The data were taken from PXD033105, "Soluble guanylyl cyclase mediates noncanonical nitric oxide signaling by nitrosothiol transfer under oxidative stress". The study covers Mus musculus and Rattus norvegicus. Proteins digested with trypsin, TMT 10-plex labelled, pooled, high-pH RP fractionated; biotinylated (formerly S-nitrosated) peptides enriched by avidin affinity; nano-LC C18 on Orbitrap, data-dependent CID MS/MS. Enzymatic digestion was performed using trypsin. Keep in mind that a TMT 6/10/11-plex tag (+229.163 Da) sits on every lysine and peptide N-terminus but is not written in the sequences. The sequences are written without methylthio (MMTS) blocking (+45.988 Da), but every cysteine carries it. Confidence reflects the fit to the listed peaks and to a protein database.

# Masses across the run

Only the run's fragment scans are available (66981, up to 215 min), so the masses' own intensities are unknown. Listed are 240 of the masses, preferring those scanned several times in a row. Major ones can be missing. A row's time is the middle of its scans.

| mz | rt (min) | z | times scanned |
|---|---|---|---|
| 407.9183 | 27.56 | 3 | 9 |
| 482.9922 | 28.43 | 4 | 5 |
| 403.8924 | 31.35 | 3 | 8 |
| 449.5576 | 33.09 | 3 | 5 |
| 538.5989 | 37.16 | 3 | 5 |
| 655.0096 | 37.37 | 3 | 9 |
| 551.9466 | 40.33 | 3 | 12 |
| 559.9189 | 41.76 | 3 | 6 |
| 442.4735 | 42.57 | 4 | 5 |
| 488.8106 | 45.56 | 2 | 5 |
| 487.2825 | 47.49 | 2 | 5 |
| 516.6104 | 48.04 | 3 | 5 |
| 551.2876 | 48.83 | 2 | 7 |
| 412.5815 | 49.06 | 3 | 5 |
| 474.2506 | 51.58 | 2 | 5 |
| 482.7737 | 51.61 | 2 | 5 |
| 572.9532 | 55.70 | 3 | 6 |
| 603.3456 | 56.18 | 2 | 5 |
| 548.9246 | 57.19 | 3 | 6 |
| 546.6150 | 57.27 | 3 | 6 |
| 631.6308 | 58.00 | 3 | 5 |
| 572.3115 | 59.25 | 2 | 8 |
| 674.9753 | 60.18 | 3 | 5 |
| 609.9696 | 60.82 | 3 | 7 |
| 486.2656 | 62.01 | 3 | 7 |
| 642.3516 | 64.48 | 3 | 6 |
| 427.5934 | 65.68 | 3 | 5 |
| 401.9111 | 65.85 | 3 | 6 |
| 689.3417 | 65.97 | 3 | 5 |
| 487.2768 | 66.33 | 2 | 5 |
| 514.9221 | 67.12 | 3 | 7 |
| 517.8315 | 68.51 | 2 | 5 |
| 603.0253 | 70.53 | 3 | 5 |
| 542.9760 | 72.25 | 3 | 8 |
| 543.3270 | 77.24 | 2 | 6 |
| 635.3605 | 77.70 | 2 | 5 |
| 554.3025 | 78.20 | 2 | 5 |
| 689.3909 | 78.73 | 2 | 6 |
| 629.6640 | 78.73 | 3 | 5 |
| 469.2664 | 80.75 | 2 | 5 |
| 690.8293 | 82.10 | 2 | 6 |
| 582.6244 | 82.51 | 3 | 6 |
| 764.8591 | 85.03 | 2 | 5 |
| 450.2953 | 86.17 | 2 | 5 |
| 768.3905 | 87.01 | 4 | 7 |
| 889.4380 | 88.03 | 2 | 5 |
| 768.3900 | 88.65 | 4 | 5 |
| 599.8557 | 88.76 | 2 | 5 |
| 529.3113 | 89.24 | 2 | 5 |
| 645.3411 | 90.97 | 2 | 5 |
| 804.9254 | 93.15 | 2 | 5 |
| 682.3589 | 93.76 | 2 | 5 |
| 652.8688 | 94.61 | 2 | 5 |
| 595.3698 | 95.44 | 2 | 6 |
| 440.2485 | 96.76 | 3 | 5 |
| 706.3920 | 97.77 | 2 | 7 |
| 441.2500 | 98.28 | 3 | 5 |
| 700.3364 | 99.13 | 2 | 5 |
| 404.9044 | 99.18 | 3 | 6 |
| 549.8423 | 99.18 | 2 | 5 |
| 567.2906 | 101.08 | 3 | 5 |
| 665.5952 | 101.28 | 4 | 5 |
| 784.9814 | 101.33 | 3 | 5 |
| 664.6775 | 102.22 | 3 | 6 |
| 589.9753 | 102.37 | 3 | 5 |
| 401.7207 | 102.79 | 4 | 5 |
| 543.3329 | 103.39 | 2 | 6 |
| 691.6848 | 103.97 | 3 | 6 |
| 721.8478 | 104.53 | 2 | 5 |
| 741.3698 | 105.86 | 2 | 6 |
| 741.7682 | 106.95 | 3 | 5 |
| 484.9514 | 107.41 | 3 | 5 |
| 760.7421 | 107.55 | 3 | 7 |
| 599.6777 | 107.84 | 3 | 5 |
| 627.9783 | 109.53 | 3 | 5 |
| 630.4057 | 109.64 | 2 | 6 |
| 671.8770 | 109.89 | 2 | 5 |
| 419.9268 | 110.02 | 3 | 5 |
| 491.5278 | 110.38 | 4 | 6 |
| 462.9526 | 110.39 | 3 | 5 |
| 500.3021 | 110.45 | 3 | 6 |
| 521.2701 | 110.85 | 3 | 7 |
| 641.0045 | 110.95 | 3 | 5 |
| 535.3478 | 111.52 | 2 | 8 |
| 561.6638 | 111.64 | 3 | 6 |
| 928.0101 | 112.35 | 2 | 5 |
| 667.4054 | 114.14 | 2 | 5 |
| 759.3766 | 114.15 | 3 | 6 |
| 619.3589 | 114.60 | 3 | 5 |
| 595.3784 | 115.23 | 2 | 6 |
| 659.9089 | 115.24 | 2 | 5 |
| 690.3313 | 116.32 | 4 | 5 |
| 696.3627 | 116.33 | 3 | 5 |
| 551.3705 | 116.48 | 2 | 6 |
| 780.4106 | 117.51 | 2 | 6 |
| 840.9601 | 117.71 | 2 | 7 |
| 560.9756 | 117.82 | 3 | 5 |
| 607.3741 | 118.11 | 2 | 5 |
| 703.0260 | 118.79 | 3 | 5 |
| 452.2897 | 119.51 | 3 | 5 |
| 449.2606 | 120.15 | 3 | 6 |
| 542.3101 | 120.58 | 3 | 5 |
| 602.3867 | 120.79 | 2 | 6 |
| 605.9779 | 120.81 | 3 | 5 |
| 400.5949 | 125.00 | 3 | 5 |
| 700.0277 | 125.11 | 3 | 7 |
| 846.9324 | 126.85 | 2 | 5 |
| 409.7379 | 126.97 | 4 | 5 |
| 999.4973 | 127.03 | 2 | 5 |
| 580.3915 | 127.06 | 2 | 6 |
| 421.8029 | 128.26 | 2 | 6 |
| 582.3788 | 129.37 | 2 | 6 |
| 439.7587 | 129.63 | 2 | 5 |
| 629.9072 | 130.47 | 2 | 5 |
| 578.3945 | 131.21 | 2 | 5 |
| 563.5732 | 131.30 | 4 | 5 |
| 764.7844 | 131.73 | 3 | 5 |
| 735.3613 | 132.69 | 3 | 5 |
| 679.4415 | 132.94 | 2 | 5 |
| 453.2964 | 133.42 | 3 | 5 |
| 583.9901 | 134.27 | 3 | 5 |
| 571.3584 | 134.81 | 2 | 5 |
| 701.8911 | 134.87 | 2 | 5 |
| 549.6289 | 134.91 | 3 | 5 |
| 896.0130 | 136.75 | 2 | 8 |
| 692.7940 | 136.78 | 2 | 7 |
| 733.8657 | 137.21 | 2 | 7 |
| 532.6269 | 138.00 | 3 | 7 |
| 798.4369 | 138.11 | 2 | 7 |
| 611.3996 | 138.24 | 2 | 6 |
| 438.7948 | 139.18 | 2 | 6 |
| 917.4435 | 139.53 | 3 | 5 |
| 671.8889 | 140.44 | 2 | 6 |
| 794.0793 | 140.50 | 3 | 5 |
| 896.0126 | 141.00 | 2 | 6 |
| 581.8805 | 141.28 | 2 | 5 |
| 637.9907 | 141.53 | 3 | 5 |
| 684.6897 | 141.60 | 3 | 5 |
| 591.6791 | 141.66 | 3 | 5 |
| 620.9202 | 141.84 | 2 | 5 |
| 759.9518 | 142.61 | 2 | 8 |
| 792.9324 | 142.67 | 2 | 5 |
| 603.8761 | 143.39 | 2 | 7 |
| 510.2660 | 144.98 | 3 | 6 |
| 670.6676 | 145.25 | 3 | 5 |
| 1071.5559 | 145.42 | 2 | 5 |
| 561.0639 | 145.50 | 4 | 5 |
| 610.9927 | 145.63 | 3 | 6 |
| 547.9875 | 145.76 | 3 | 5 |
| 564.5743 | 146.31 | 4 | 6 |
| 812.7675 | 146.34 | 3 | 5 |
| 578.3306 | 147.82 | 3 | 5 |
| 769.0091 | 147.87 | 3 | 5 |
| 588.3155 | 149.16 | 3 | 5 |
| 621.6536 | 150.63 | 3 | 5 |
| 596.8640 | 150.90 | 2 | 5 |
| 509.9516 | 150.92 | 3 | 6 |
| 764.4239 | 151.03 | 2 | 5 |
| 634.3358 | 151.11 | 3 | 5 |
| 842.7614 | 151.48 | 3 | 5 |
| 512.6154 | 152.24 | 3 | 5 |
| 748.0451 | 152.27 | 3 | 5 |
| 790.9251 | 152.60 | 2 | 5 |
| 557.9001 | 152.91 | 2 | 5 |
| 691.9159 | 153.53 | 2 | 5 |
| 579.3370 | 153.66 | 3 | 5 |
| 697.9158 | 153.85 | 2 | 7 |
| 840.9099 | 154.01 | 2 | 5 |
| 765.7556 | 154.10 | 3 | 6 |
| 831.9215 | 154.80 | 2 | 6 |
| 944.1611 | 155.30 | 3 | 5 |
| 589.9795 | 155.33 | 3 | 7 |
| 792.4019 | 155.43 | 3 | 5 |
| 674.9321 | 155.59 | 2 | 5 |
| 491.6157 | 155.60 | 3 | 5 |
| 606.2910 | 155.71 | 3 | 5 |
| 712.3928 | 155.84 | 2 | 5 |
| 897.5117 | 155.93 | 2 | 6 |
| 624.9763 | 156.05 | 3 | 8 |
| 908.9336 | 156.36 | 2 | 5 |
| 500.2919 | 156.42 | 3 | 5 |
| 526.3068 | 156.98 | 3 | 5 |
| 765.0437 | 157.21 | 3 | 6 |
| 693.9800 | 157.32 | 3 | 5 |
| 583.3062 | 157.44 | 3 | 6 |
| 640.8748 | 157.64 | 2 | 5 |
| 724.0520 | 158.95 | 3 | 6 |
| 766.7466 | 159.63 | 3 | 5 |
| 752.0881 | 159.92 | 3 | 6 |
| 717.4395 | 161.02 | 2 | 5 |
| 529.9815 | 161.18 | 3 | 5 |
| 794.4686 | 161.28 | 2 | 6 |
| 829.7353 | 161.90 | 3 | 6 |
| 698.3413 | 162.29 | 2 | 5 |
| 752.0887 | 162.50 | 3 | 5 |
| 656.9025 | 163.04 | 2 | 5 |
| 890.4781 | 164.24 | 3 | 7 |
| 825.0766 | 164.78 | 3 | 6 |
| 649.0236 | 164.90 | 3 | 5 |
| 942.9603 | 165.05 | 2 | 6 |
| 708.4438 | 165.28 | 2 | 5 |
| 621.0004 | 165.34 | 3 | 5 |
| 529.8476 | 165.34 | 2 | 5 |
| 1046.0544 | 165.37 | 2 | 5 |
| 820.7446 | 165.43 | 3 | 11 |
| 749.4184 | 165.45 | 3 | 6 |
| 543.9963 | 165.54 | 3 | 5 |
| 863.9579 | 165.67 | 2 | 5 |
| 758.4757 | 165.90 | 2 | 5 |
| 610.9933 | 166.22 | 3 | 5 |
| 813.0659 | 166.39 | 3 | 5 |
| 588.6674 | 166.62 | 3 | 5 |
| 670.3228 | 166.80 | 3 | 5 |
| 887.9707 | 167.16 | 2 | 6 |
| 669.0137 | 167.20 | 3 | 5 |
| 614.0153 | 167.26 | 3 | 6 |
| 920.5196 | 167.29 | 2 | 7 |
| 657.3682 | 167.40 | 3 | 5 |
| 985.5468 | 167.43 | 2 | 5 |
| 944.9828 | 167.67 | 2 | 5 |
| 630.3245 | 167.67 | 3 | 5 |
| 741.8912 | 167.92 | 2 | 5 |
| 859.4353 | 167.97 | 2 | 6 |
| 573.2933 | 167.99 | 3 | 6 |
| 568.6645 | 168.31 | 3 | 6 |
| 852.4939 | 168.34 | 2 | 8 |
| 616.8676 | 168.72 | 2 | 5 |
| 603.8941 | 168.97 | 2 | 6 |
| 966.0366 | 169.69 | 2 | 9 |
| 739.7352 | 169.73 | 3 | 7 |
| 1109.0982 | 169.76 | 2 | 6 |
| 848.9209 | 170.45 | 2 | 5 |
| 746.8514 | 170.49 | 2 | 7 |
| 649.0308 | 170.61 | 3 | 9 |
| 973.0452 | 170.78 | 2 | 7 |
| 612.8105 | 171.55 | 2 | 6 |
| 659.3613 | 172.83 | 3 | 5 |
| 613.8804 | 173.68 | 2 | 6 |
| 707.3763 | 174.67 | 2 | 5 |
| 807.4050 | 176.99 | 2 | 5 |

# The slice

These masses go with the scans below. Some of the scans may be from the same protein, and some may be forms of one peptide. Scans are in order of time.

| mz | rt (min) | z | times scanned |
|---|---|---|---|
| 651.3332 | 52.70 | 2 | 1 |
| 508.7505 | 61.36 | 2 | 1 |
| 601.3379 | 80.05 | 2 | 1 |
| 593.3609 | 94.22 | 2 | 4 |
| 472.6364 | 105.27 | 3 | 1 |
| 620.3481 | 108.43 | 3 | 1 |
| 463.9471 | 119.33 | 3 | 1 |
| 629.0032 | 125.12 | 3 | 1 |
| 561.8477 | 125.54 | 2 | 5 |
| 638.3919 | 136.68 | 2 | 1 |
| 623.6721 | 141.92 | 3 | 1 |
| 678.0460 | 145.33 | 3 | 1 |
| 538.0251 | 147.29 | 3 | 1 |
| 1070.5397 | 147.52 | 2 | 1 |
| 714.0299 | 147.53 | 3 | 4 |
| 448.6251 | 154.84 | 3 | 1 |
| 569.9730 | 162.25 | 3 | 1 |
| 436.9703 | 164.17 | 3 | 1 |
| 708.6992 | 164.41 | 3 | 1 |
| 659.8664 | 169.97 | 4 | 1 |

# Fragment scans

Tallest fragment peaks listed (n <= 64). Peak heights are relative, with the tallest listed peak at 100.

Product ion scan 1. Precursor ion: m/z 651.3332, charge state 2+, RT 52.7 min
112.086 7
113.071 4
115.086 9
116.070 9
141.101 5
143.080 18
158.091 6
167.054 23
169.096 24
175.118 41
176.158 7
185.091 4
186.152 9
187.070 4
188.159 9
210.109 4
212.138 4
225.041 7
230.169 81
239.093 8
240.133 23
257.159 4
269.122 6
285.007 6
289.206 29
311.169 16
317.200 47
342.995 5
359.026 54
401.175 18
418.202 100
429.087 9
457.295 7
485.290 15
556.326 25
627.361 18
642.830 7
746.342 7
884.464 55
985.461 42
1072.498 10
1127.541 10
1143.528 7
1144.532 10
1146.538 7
Call: SPAAAAADGGER
Assignment confidence: secure
Interpreted peaks:
  112.09 immonium R-NH3
  115.09 int AA-CO
  141.10 int PA-CO
  143.08 int AA
  158.09 y1-NH3
  169.10 int PA
  175.12 y1
  187.07 int AD
  230.17 tag ion
  240.13 int PAA
  289.21 a1
  311.17 int PAAA
  317.20 b1
  401.18 y4-NH3
  418.20 y4
  457.30 a3
  485.29 b3
  556.33 b4
  627.36 b5
  746.34 y8
  884.46 b8
  985.46 y11
  1127.54 b11

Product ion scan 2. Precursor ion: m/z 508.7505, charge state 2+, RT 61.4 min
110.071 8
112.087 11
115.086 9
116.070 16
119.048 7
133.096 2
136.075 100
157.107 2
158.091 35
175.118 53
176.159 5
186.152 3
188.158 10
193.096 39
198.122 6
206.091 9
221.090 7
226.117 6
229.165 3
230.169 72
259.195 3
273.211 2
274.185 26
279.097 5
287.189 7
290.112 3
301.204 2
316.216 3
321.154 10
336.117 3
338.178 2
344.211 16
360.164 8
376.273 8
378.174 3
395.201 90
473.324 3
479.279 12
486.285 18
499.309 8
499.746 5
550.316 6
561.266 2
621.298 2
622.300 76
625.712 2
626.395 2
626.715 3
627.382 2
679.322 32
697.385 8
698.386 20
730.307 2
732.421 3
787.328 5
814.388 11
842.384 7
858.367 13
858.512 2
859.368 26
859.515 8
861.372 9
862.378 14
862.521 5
Call: GGYDGYR
Assignment confidence: secure
Interpreted peaks:
  112.09 immonium R-NH3
  136.08 immonium Y
  157.11 y1-H2O
  158.09 y1-NH3
  175.12 y1
  193.10 int GY-CO
  221.09 int GY
  230.17 tag ion
  259.20 a1
  279.10 int YD
  287.19 b1
  316.22 a2
  321.15 y2-NH3
  336.12 int GYD
  338.18 y2
  344.21 b2
  378.17 y3-NH3
  395.20 y3
  479.28 a3
  499.75 precursor-H2O²⁺
  622.30 b4
  679.32 b5
  730.31 y6
  814.39 a6
  842.38 b6

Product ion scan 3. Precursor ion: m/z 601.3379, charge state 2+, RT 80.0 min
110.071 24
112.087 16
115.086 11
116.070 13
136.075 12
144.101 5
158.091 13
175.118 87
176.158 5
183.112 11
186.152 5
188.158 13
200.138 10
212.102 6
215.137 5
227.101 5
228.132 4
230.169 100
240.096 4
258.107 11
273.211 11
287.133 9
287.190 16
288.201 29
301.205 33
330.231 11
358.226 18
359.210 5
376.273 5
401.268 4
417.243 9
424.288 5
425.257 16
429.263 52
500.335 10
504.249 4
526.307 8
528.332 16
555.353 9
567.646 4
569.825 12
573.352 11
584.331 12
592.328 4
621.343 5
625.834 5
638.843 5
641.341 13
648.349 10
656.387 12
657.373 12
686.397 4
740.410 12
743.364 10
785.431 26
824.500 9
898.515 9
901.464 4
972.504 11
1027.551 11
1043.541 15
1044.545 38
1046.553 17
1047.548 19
Call: ANLQELER
Assignment confidence: secure
Interpreted peaks:
  112.09 immonium R-NH3
  158.09 y1-NH3
  175.12 y1
  230.17 tag ion
  273.21 a1
  287.13 y2-NH3
  301.21 b1
  417.24 y3
  500.34 a3
  528.33 b3
  592.33 precursor-H2O²⁺
  656.39 b4
  785.43 b5
  898.52 b6
  901.46 y7
  1027.55 b7

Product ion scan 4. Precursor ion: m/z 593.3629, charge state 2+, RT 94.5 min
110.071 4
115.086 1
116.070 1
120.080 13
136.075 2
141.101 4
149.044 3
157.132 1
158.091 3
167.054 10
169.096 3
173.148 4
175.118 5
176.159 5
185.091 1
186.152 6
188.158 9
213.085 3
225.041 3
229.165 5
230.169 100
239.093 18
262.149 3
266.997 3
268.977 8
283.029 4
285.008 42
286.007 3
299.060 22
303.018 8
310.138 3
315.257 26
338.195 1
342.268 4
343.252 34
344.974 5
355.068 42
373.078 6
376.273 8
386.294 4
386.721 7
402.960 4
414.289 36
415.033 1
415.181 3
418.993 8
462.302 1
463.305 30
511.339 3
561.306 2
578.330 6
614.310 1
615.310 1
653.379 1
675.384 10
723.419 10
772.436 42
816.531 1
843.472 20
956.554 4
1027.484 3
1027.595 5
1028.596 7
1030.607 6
Call: IAPPDSK
Assignment confidence: secure
Interpreted peaks:
  230.17 tag ion
  310.14 int PPD
  315.26 a1
  338.20 y4²⁺
  343.25 b1
  376.27 y1
  386.29 a2
  386.72 y5²⁺
  414.29 b2
  463.31 y2
  511.34 b3
  561.31 y3-NH3
  578.33 y3
  675.38 y4
  723.42 b5
  772.44 y5
  843.47 y6

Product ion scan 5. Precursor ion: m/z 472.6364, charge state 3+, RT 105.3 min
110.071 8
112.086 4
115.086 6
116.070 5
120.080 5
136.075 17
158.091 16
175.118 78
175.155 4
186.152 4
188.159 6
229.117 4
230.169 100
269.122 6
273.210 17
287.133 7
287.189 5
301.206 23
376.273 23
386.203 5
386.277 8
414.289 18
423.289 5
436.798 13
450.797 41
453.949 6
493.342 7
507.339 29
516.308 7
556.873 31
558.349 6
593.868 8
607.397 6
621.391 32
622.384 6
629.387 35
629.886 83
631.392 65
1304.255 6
Call: ALKEIVER
Assignment confidence: secure
Interpreted peaks:
  112.09 immonium R-NH3
  158.09 y1-NH3
  175.12 y1
  229.12 int VE
  230.17 tag ion
  273.21 a1
  287.13 y2-NH3
  301.21 b1
  386.20 y3-NH3
  386.28 b3²⁺
  414.29 b2
  450.80 b4²⁺
  507.34 b5²⁺
  516.31 y4
  556.87 b6²⁺
  558.35 y7²⁺
  621.39 b7²⁺

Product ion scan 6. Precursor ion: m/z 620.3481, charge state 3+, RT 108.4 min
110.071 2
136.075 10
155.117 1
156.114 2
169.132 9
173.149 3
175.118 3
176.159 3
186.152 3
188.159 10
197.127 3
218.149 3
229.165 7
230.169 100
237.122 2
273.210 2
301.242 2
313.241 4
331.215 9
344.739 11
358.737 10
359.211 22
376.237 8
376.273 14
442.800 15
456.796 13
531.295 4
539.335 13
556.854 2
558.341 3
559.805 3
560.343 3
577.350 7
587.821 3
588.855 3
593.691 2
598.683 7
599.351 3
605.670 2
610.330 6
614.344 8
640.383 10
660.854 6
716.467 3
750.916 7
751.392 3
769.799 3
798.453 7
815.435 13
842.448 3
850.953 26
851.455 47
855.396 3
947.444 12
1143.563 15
Call: EKPVCGTTYK
Assignment confidence: secure
Interpreted peaks:
  136.08 immonium Y
  230.17 tag ion
  331.22 a1
  358.74 b2²⁺
  359.21 b1
  376.27 y1
  456.80 b4²⁺
  531.30 b5²⁺
  539.34 y2
  559.81 b6²⁺
  610.33 b7²⁺
  614.34 precursor-H2O³⁺
  640.38 y3
  660.85 b8²⁺
  716.47 b2
  750.92 y9²⁺
  798.45 y5
  947.44 y6
  1143.56 y8

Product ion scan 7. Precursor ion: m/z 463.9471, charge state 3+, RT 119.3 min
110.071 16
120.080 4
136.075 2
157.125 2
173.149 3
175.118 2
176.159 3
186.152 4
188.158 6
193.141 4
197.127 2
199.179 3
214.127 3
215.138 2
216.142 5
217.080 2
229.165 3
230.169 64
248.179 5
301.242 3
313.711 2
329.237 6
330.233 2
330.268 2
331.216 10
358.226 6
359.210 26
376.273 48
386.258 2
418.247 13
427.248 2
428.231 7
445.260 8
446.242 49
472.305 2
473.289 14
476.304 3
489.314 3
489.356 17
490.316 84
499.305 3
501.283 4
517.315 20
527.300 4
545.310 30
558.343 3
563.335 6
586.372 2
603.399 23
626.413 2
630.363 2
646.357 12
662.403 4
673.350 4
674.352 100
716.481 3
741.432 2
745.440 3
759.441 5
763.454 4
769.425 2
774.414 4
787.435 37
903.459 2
Call: ESVEIINK
Assignment confidence: secure
Interpreted peaks:
  230.17 tag ion
  331.22 a1
  359.21 b1
  376.27 y1
  418.25 a2
  428.23 b2-H2O
  446.24 b2
  472.31 y2-H2O
  473.29 y2-NH3
  490.32 y2
  517.32 a3
  527.30 b3-H2O
  545.31 b3
  586.37 y3-NH3
  603.40 y3
  646.36 a4
  674.35 b4
  716.48 y4
  759.44 a5
  769.43 b5-H2O
  787.44 b5

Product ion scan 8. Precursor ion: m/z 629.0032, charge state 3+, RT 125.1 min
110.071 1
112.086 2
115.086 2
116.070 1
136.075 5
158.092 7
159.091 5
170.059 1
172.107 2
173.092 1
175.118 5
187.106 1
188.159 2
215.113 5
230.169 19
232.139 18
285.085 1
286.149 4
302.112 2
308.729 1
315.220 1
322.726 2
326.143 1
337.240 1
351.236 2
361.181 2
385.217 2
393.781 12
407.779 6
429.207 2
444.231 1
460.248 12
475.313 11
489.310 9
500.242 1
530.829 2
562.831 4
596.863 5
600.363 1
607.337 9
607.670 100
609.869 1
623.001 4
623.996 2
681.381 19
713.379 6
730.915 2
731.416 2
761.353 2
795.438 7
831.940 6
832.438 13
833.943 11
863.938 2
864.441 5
Call: GKGIYM(+15.99)WDVEGR
Assignment confidence: secure
Interpreted peaks:
  112.09 immonium R-NH3
  136.08 immonium Y
  158.09 y1-NH3
  159.09 immonium W
  175.12 y1
  215.11 y2-NH3
  230.17 tag ion
  232.14 y2
  322.73 b2²⁺
  351.24 b3²⁺
  361.18 y3
  407.78 b4²⁺
  460.25 y4
  489.31 b5²⁺
  562.83 b6²⁺
  607.67 precursor-CH4SO³⁺
  623.00 precursor-H2O³⁺
  713.38 b8²⁺
  761.35 y6

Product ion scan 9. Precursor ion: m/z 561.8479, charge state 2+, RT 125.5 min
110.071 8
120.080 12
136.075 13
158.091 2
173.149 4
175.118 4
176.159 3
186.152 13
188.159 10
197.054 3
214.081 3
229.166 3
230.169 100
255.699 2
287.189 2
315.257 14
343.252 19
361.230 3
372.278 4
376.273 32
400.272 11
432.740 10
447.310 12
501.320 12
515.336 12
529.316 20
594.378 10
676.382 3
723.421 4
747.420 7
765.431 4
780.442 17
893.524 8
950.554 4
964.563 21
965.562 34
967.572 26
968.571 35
Call: none found

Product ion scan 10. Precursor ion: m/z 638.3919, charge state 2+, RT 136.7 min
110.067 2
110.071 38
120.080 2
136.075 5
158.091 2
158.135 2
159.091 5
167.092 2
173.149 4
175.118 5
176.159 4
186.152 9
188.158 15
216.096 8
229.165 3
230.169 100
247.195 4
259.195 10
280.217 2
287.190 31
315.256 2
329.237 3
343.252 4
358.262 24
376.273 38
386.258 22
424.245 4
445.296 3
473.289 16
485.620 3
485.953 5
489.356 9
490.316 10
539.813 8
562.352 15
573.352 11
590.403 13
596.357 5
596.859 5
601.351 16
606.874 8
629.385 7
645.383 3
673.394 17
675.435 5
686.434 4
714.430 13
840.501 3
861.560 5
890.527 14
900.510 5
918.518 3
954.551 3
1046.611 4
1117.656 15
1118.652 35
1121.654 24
Call: GVSQLWK
Assignment confidence: secure
Interpreted peaks:
  159.09 immonium W
  230.17 tag ion
  259.20 a1
  287.19 b1
  358.26 a2
  376.27 y1
  386.26 b2
  445.30 a3
  473.29 b3
  562.35 y2
  573.35 a4
  601.35 b4
  629.39 precursor-H2O²⁺
  675.44 y3
  686.43 a5
  714.43 b5
  890.53 y5
  900.51 b6

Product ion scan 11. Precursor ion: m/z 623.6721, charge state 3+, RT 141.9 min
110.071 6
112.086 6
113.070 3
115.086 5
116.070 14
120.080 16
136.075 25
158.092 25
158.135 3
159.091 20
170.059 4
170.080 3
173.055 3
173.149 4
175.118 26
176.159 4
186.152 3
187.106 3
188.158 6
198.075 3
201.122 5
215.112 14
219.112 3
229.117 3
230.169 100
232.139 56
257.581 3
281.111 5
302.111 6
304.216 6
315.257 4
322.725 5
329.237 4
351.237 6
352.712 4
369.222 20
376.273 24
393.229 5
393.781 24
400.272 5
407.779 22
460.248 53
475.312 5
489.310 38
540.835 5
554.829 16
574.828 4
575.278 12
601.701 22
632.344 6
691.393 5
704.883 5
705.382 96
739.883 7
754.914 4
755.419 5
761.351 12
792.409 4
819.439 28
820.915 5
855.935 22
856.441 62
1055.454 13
Relative to scan 8, the neutral mass is about 15.99 Da lighter. Recurring here: scan 8's b2²⁺, b3²⁺, b4²⁺, b5²⁺, y1, y2, y4 and y6. Moved by the same mass, divided by the ion's charge: that scan's b6²⁺ to 554.83, b8²⁺ to 705.38.
Call: GKGIYMWDVEGR
Assignment confidence: secure
Interpreted peaks:
  112.09 immonium R-NH3
  136.08 immonium Y
  158.09 y1-NH3
  159.09 immonium W
  175.12 y1
  201.12 int VE-CO
  215.11 y2-NH3
  229.12 int VE
  230.17 tag ion
  232.14 y2
  302.11 int WD
  322.73 b2²⁺
  351.24 b3²⁺
  407.78 b4²⁺
  460.25 y4
  489.31 b5²⁺
  554.83 b6²⁺
  575.28 y5
  705.38 b8²⁺
  754.91 b9²⁺
  755.42 b9²⁺ 13C
  761.35 y6
  819.44 b10²⁺
  1055.45 y8

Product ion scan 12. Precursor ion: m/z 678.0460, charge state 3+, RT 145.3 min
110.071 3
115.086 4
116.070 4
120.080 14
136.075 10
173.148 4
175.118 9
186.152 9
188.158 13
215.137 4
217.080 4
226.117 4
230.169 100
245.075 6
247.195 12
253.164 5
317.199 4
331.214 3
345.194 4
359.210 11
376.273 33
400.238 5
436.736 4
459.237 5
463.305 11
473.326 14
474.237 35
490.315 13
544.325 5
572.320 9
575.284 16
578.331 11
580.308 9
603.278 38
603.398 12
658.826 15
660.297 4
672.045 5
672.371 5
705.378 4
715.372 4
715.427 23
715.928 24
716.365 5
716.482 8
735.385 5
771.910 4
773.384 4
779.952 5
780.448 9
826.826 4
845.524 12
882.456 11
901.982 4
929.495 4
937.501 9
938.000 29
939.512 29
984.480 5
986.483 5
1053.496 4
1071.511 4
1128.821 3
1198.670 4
Relative to scan 7, this peptide measures about 642.30 Da heavier. Recurring here: that scan's b1, y1, y2, y3 and y4.
Call: EDEIRESVEIINK
Assignment confidence: secure
Interpreted peaks:
  230.17 tag ion
  331.21 a1
  359.21 b1
  376.27 y1
  436.74 b5²⁺
  474.24 b2
  490.32 y2
  572.32 y8-NH3²⁺
  575.28 a3
  603.28 b3
  603.40 y3
  658.83 b9²⁺
  672.05 precursor-H2O³⁺
  672.37 precursor-NH3³⁺
  715.37 b10²⁺
  715.43 y10²⁺
  715.93 y10²⁺ 13C
  716.37 b4
  716.48 y4
  771.91 b11²⁺
  779.95 y11²⁺
  780.45 y11²⁺ 13C
  845.52 y5
  984.48 b6-NH3
  1071.51 b7-NH3

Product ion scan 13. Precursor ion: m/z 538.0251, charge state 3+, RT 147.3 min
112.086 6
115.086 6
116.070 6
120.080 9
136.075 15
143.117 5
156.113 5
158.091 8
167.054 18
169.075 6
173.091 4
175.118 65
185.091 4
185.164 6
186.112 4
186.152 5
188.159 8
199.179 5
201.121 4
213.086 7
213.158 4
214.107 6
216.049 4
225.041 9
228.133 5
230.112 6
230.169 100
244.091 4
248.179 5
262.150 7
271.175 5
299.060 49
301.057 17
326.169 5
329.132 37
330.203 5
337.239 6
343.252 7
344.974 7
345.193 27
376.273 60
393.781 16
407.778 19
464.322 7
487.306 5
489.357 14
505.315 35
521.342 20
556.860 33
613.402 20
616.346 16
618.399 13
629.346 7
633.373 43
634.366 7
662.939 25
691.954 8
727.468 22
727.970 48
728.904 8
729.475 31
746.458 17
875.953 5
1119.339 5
Call: GKGLLNAIVIR
Assignment confidence: secure
Interpreted peaks:
  112.09 immonium R-NH3
  158.09 y1-NH3
  175.12 y1
  230.17 tag ion
  271.18 y2-NH3
  407.78 b4²⁺
  464.32 b5²⁺
  521.34 b6²⁺
  556.86 b7²⁺
  613.40 b8²⁺
  662.94 b9²⁺

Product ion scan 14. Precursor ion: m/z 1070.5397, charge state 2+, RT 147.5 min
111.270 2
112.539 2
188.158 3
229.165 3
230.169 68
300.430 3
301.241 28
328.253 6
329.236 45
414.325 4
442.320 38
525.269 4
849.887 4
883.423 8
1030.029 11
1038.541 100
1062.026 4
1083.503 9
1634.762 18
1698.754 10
Call: VLPM(+15.99)NTGVEAGETACK
Assignment confidence: probable
Interpreted peaks:
  230.17 tag ion
  301.24 a1
  329.24 b1
  414.33 a2
  442.32 b2
  525.27 y2
  849.89 y14²⁺
  883.42 y6
  1038.54 precursor-CH4SO²⁺
  1062.03 precursor-NH3²⁺
  1083.50 y8
  1634.76 y14-CH4SO
  1698.75 y14

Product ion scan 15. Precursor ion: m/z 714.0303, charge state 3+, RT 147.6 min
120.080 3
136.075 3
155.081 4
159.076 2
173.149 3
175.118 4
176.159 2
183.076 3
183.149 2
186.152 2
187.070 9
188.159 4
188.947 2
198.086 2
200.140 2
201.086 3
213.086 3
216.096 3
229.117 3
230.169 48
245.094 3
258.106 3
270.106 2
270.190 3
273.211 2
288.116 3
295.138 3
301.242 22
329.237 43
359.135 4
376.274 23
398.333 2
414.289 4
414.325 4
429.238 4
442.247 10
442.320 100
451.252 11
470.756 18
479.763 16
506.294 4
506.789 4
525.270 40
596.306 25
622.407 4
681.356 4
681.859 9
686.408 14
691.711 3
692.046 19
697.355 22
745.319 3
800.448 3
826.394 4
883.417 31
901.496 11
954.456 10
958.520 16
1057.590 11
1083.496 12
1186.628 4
The same neutral mass as scan 14, in a different charge state and at about the same time. The peaks in common include that scan's b1, b2, y2, y6 and y8.
Call: VLPM(+15.99)NTGVEAGETACK
Assignment confidence: secure
Interpreted peaks:
  159.08 int TG
  183.08 int EA-H2O
  187.07 int GE
  198.09 int NT-H2O
  201.09 int EA
  216.10 int NT
  229.12 int VE
  230.17 tag ion
  245.09 int PM(+15.99)
  258.11 int EAG
  270.11 int GET-H2O
  288.12 int GET
  301.24 a1
  329.24 b1
  359.14 int PM(+15.99)N
  376.27 y1
  414.33 a2
  442.32 b2
  525.27 y2
  596.31 y3
  622.41 b4-CH4SO
  686.41 b4
  697.36 y4
  800.45 b5
  826.39 y5
  883.42 y6
  901.50 b6
  954.46 y7
  958.52 b7
  1057.59 b8
  1083.50 y8
  1186.63 b9

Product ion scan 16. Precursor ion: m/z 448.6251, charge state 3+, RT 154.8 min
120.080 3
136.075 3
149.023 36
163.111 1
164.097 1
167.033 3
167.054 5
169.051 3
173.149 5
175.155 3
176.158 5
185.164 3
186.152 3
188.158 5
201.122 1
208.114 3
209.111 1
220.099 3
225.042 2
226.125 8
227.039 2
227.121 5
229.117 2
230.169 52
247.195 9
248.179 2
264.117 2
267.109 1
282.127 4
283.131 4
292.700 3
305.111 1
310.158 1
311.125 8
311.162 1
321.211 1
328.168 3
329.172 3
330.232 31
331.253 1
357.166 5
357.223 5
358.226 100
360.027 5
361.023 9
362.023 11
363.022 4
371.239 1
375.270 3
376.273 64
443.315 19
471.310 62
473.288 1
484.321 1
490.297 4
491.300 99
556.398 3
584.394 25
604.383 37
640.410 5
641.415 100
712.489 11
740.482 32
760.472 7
Call: QILGVIDK
Assignment confidence: secure
Interpreted peaks:
  201.12 int ID-CO
  229.12 int ID
  230.17 tag ion
  330.23 a1
  358.23 b1
  376.27 y1
  443.32 a2
  471.31 b2
  473.29 y2-H2O
  491.30 y2
  556.40 a3
  584.39 b3
  604.38 y3
  641.42 b4
  712.49 a5
  740.48 b5
  760.47 y5

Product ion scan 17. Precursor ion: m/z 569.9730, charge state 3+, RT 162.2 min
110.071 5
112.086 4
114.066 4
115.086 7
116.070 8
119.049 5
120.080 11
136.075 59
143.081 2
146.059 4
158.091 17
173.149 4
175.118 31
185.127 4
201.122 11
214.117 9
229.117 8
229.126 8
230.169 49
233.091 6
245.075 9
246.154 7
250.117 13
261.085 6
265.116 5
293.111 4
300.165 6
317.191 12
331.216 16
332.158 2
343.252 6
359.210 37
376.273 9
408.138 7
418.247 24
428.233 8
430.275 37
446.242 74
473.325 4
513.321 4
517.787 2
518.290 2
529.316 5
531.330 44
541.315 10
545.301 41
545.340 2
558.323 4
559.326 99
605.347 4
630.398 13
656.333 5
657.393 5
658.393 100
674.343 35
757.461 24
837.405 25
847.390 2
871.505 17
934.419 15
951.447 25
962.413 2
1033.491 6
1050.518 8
Call: ESLVVNYEDLAAR
Assignment confidence: secure
Interpreted peaks:
  112.09 immonium R-NH3
  115.09 int AA-CO
  136.08 immonium Y
  143.08 int AA
  158.09 y1-NH3
  175.12 y1
  185.13 int LA
  201.12 int SL
  214.12 int VN
  229.12 int DL
  229.13 y2-NH3
  230.17 tag ion
  245.08 int ED
  246.15 y2
  265.12 int YE-CO
  293.11 int YE
  300.17 y3-NH3
  317.19 y3
  331.22 a1
  359.21 b1
  408.14 int YED
  418.25 a2
  428.23 b2-H2O
  430.28 y4
  446.24 b2
  531.33 a3
  541.32 b3-H2O
  545.30 y5
  559.33 b3
  630.40 a4
  656.33 y6-H2O
  658.39 b4
  674.34 y6
  757.46 b5
  837.41 y7
  871.51 b6
  934.42 y8-NH3
  951.45 y8
  1033.49 y9-NH3
  1050.52 y9

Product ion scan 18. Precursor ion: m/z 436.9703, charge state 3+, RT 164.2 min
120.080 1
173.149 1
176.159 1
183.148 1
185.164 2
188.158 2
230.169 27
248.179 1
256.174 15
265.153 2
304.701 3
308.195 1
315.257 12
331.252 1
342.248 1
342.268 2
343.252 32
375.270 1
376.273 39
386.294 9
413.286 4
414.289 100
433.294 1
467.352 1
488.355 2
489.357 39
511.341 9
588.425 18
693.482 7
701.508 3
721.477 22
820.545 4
Call: LAPPLVIK
Assignment confidence: secure
Interpreted peaks:
  230.17 tag ion
  308.20 int PPL
  315.26 a1
  343.25 b1
  376.27 y1
  386.29 a2
  414.29 b2
  489.36 y2
  511.34 b3
  588.43 y3
  693.48 a5
  701.51 y4
  721.48 b5
  820.55 b6

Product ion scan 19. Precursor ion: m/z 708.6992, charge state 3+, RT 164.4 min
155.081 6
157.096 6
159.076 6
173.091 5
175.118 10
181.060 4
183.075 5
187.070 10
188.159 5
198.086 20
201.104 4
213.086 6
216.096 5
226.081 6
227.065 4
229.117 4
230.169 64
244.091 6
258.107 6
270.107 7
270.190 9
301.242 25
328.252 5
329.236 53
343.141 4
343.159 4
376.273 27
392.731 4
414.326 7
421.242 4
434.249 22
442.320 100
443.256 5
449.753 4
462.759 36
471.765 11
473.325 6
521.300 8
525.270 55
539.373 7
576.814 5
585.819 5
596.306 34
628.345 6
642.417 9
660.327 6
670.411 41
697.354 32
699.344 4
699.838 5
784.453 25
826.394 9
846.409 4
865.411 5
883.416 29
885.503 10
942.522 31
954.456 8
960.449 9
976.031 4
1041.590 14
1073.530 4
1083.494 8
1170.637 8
Relative to scan 14, this peptide measures about 15.99 Da lighter. Shared peaks include scan 14's b1, b2, y2, y6 and y8.
Call: VLPMNTGVEAGETACK
Assignment confidence: secure
Interpreted peaks:
  155.08 int TA-H2O
  157.10 int GV
  159.08 int TG
  173.09 int TA
  187.07 int GE
  198.09 int NT-H2O
  216.10 int NT
  229.12 int VE
  230.17 tag ion
  258.11 int EAG
  301.24 a1
  329.24 b1
  343.14 int PMN
  376.27 y1
  414.33 a2
  442.32 b2
  525.27 y2
  539.37 b3
  596.31 y3
  642.42 a4
  670.41 b4
  697.35 y4
  784.45 b5
  826.39 y5
  865.41 y6-H2O
  883.42 y6
  885.50 b6
  942.52 b7
  954.46 y7
  1041.59 b8
  1083.49 y8
  1170.64 b9

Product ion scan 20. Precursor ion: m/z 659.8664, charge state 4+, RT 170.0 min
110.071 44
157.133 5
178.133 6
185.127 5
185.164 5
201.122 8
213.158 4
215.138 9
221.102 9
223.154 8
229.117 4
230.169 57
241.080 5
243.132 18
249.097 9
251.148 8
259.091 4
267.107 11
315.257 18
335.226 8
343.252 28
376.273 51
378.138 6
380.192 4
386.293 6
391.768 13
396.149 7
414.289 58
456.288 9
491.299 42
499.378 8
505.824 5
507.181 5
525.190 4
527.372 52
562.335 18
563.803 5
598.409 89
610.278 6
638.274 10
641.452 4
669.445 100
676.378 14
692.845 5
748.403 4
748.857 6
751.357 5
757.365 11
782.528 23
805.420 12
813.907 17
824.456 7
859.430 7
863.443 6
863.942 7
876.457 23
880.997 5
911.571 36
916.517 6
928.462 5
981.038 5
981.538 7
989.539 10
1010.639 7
Call: IAIAALEVLEEEHLAENADK
Assignment confidence: secure
Interpreted peaks:
  110.07 immonium H
  157.13 int AI-CO
  185.13 int AI
  185.16 int VL-CO
  201.12 int EV-CO
  213.16 int VL
  215.14 int LE-CO
  223.15 int HL-CO
  229.12 int EV
  230.17 tag ion
  241.08 int EE-H2O
  243.13 int LE
  249.10 int EH-H2O
  251.15 int HL
  259.09 int EE
  267.11 int EH
  315.26 a1
  343.25 b1
  376.27 y1
  378.14 int EEH-H2O
  380.19 int EHL
  386.29 a2
  396.15 int EEH
  414.29 b2
  491.30 y2
  499.38 a3
  525.19 int EEEH
  527.37 b3
  562.34 y3
  563.80 y8²⁺
  598.41 b4
  641.45 a5
  669.45 b5
  676.38 y4
  692.85 y10²⁺
  748.86 y11-NH3²⁺
  757.37 y11²⁺
  782.53 b6
  805.42 y5
  813.91 y12²⁺
  824.46 b13²⁺
  859.43 y6-NH3
  863.44 y13²⁺
  863.94 y13²⁺ 13C
  876.46 y6
  881.00 b14²⁺
  911.57 b7
  916.52 b15²⁺
  981.04 b16²⁺
  981.54 b16²⁺ 13C
  989.54 y7
  1010.64 b8

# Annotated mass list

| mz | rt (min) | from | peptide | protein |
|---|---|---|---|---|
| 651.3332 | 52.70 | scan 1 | SPAAAAADGGER | Pom121 |
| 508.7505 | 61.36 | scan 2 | GGYDGYR | Caprin1 |
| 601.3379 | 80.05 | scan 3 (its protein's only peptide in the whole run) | ANLQELER | Vwf (rests on one peptide) |
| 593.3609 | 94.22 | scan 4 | IAPPDSK | Pom121 |
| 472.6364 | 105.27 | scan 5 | ALKEIVER | Caprin1 |
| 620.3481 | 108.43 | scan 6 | EKPVCGTTYK | Caprin1 |
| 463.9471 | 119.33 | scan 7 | ESVEIINK | Oat |
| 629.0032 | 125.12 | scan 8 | GKGIYM(+15.99)WDVEGR | Oat |
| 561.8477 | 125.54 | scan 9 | no label | - |
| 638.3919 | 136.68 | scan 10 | GVSQLWK | Pom121 |
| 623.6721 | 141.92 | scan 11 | GKGIYMWDVEGR | Oat |
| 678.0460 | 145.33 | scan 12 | EDEIRESVEIINK | Oat |
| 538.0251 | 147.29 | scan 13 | GKGLLNAIVIR | Oat |
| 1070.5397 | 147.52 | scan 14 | VLPM(+15.99)NTGVEAGETACK | Oat |
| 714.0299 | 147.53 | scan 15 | VLPM(+15.99)NTGVEAGETACK | Oat |
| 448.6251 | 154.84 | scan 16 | QILGVIDK | Caprin1 |
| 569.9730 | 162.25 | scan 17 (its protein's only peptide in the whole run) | ESLVVNYEDLAAR | Mcm2 (rests on one peptide) |
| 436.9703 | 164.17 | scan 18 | LAPPLVIK | Oat |
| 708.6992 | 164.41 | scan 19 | VLPMNTGVEAGETACK | Oat |
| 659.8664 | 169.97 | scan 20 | IAIAALEVLEEEHLAENADK | Oat |

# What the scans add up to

- Scans 1, 4 and 10: 3 peptides of Nuclear envelope pore membrane protein POM 121 (Pom121, P52591, Rattus norvegicus). These scans cover residues 2-13, 250-256 and 396-402 of its 1199 residues.
- Scans 2, 5, 6 and 16: 4 peptides of Caprin-1 (Caprin1, Q5M9G3, Rattus norvegicus). These scans cover residues 54-61, 220-237 and 632-638 of its 707 residues.
- Scans 7, 8, 11, 12, 13, 14, 15, 18, 19 and 20: 7 peptides of Ornithine aminotransferase, mitochondrial (Oat, P04182, Rattus norvegicus). These scans cover residues 65-76, 136-151, 332-351, 373-383 and 414-434 of its 439 residues.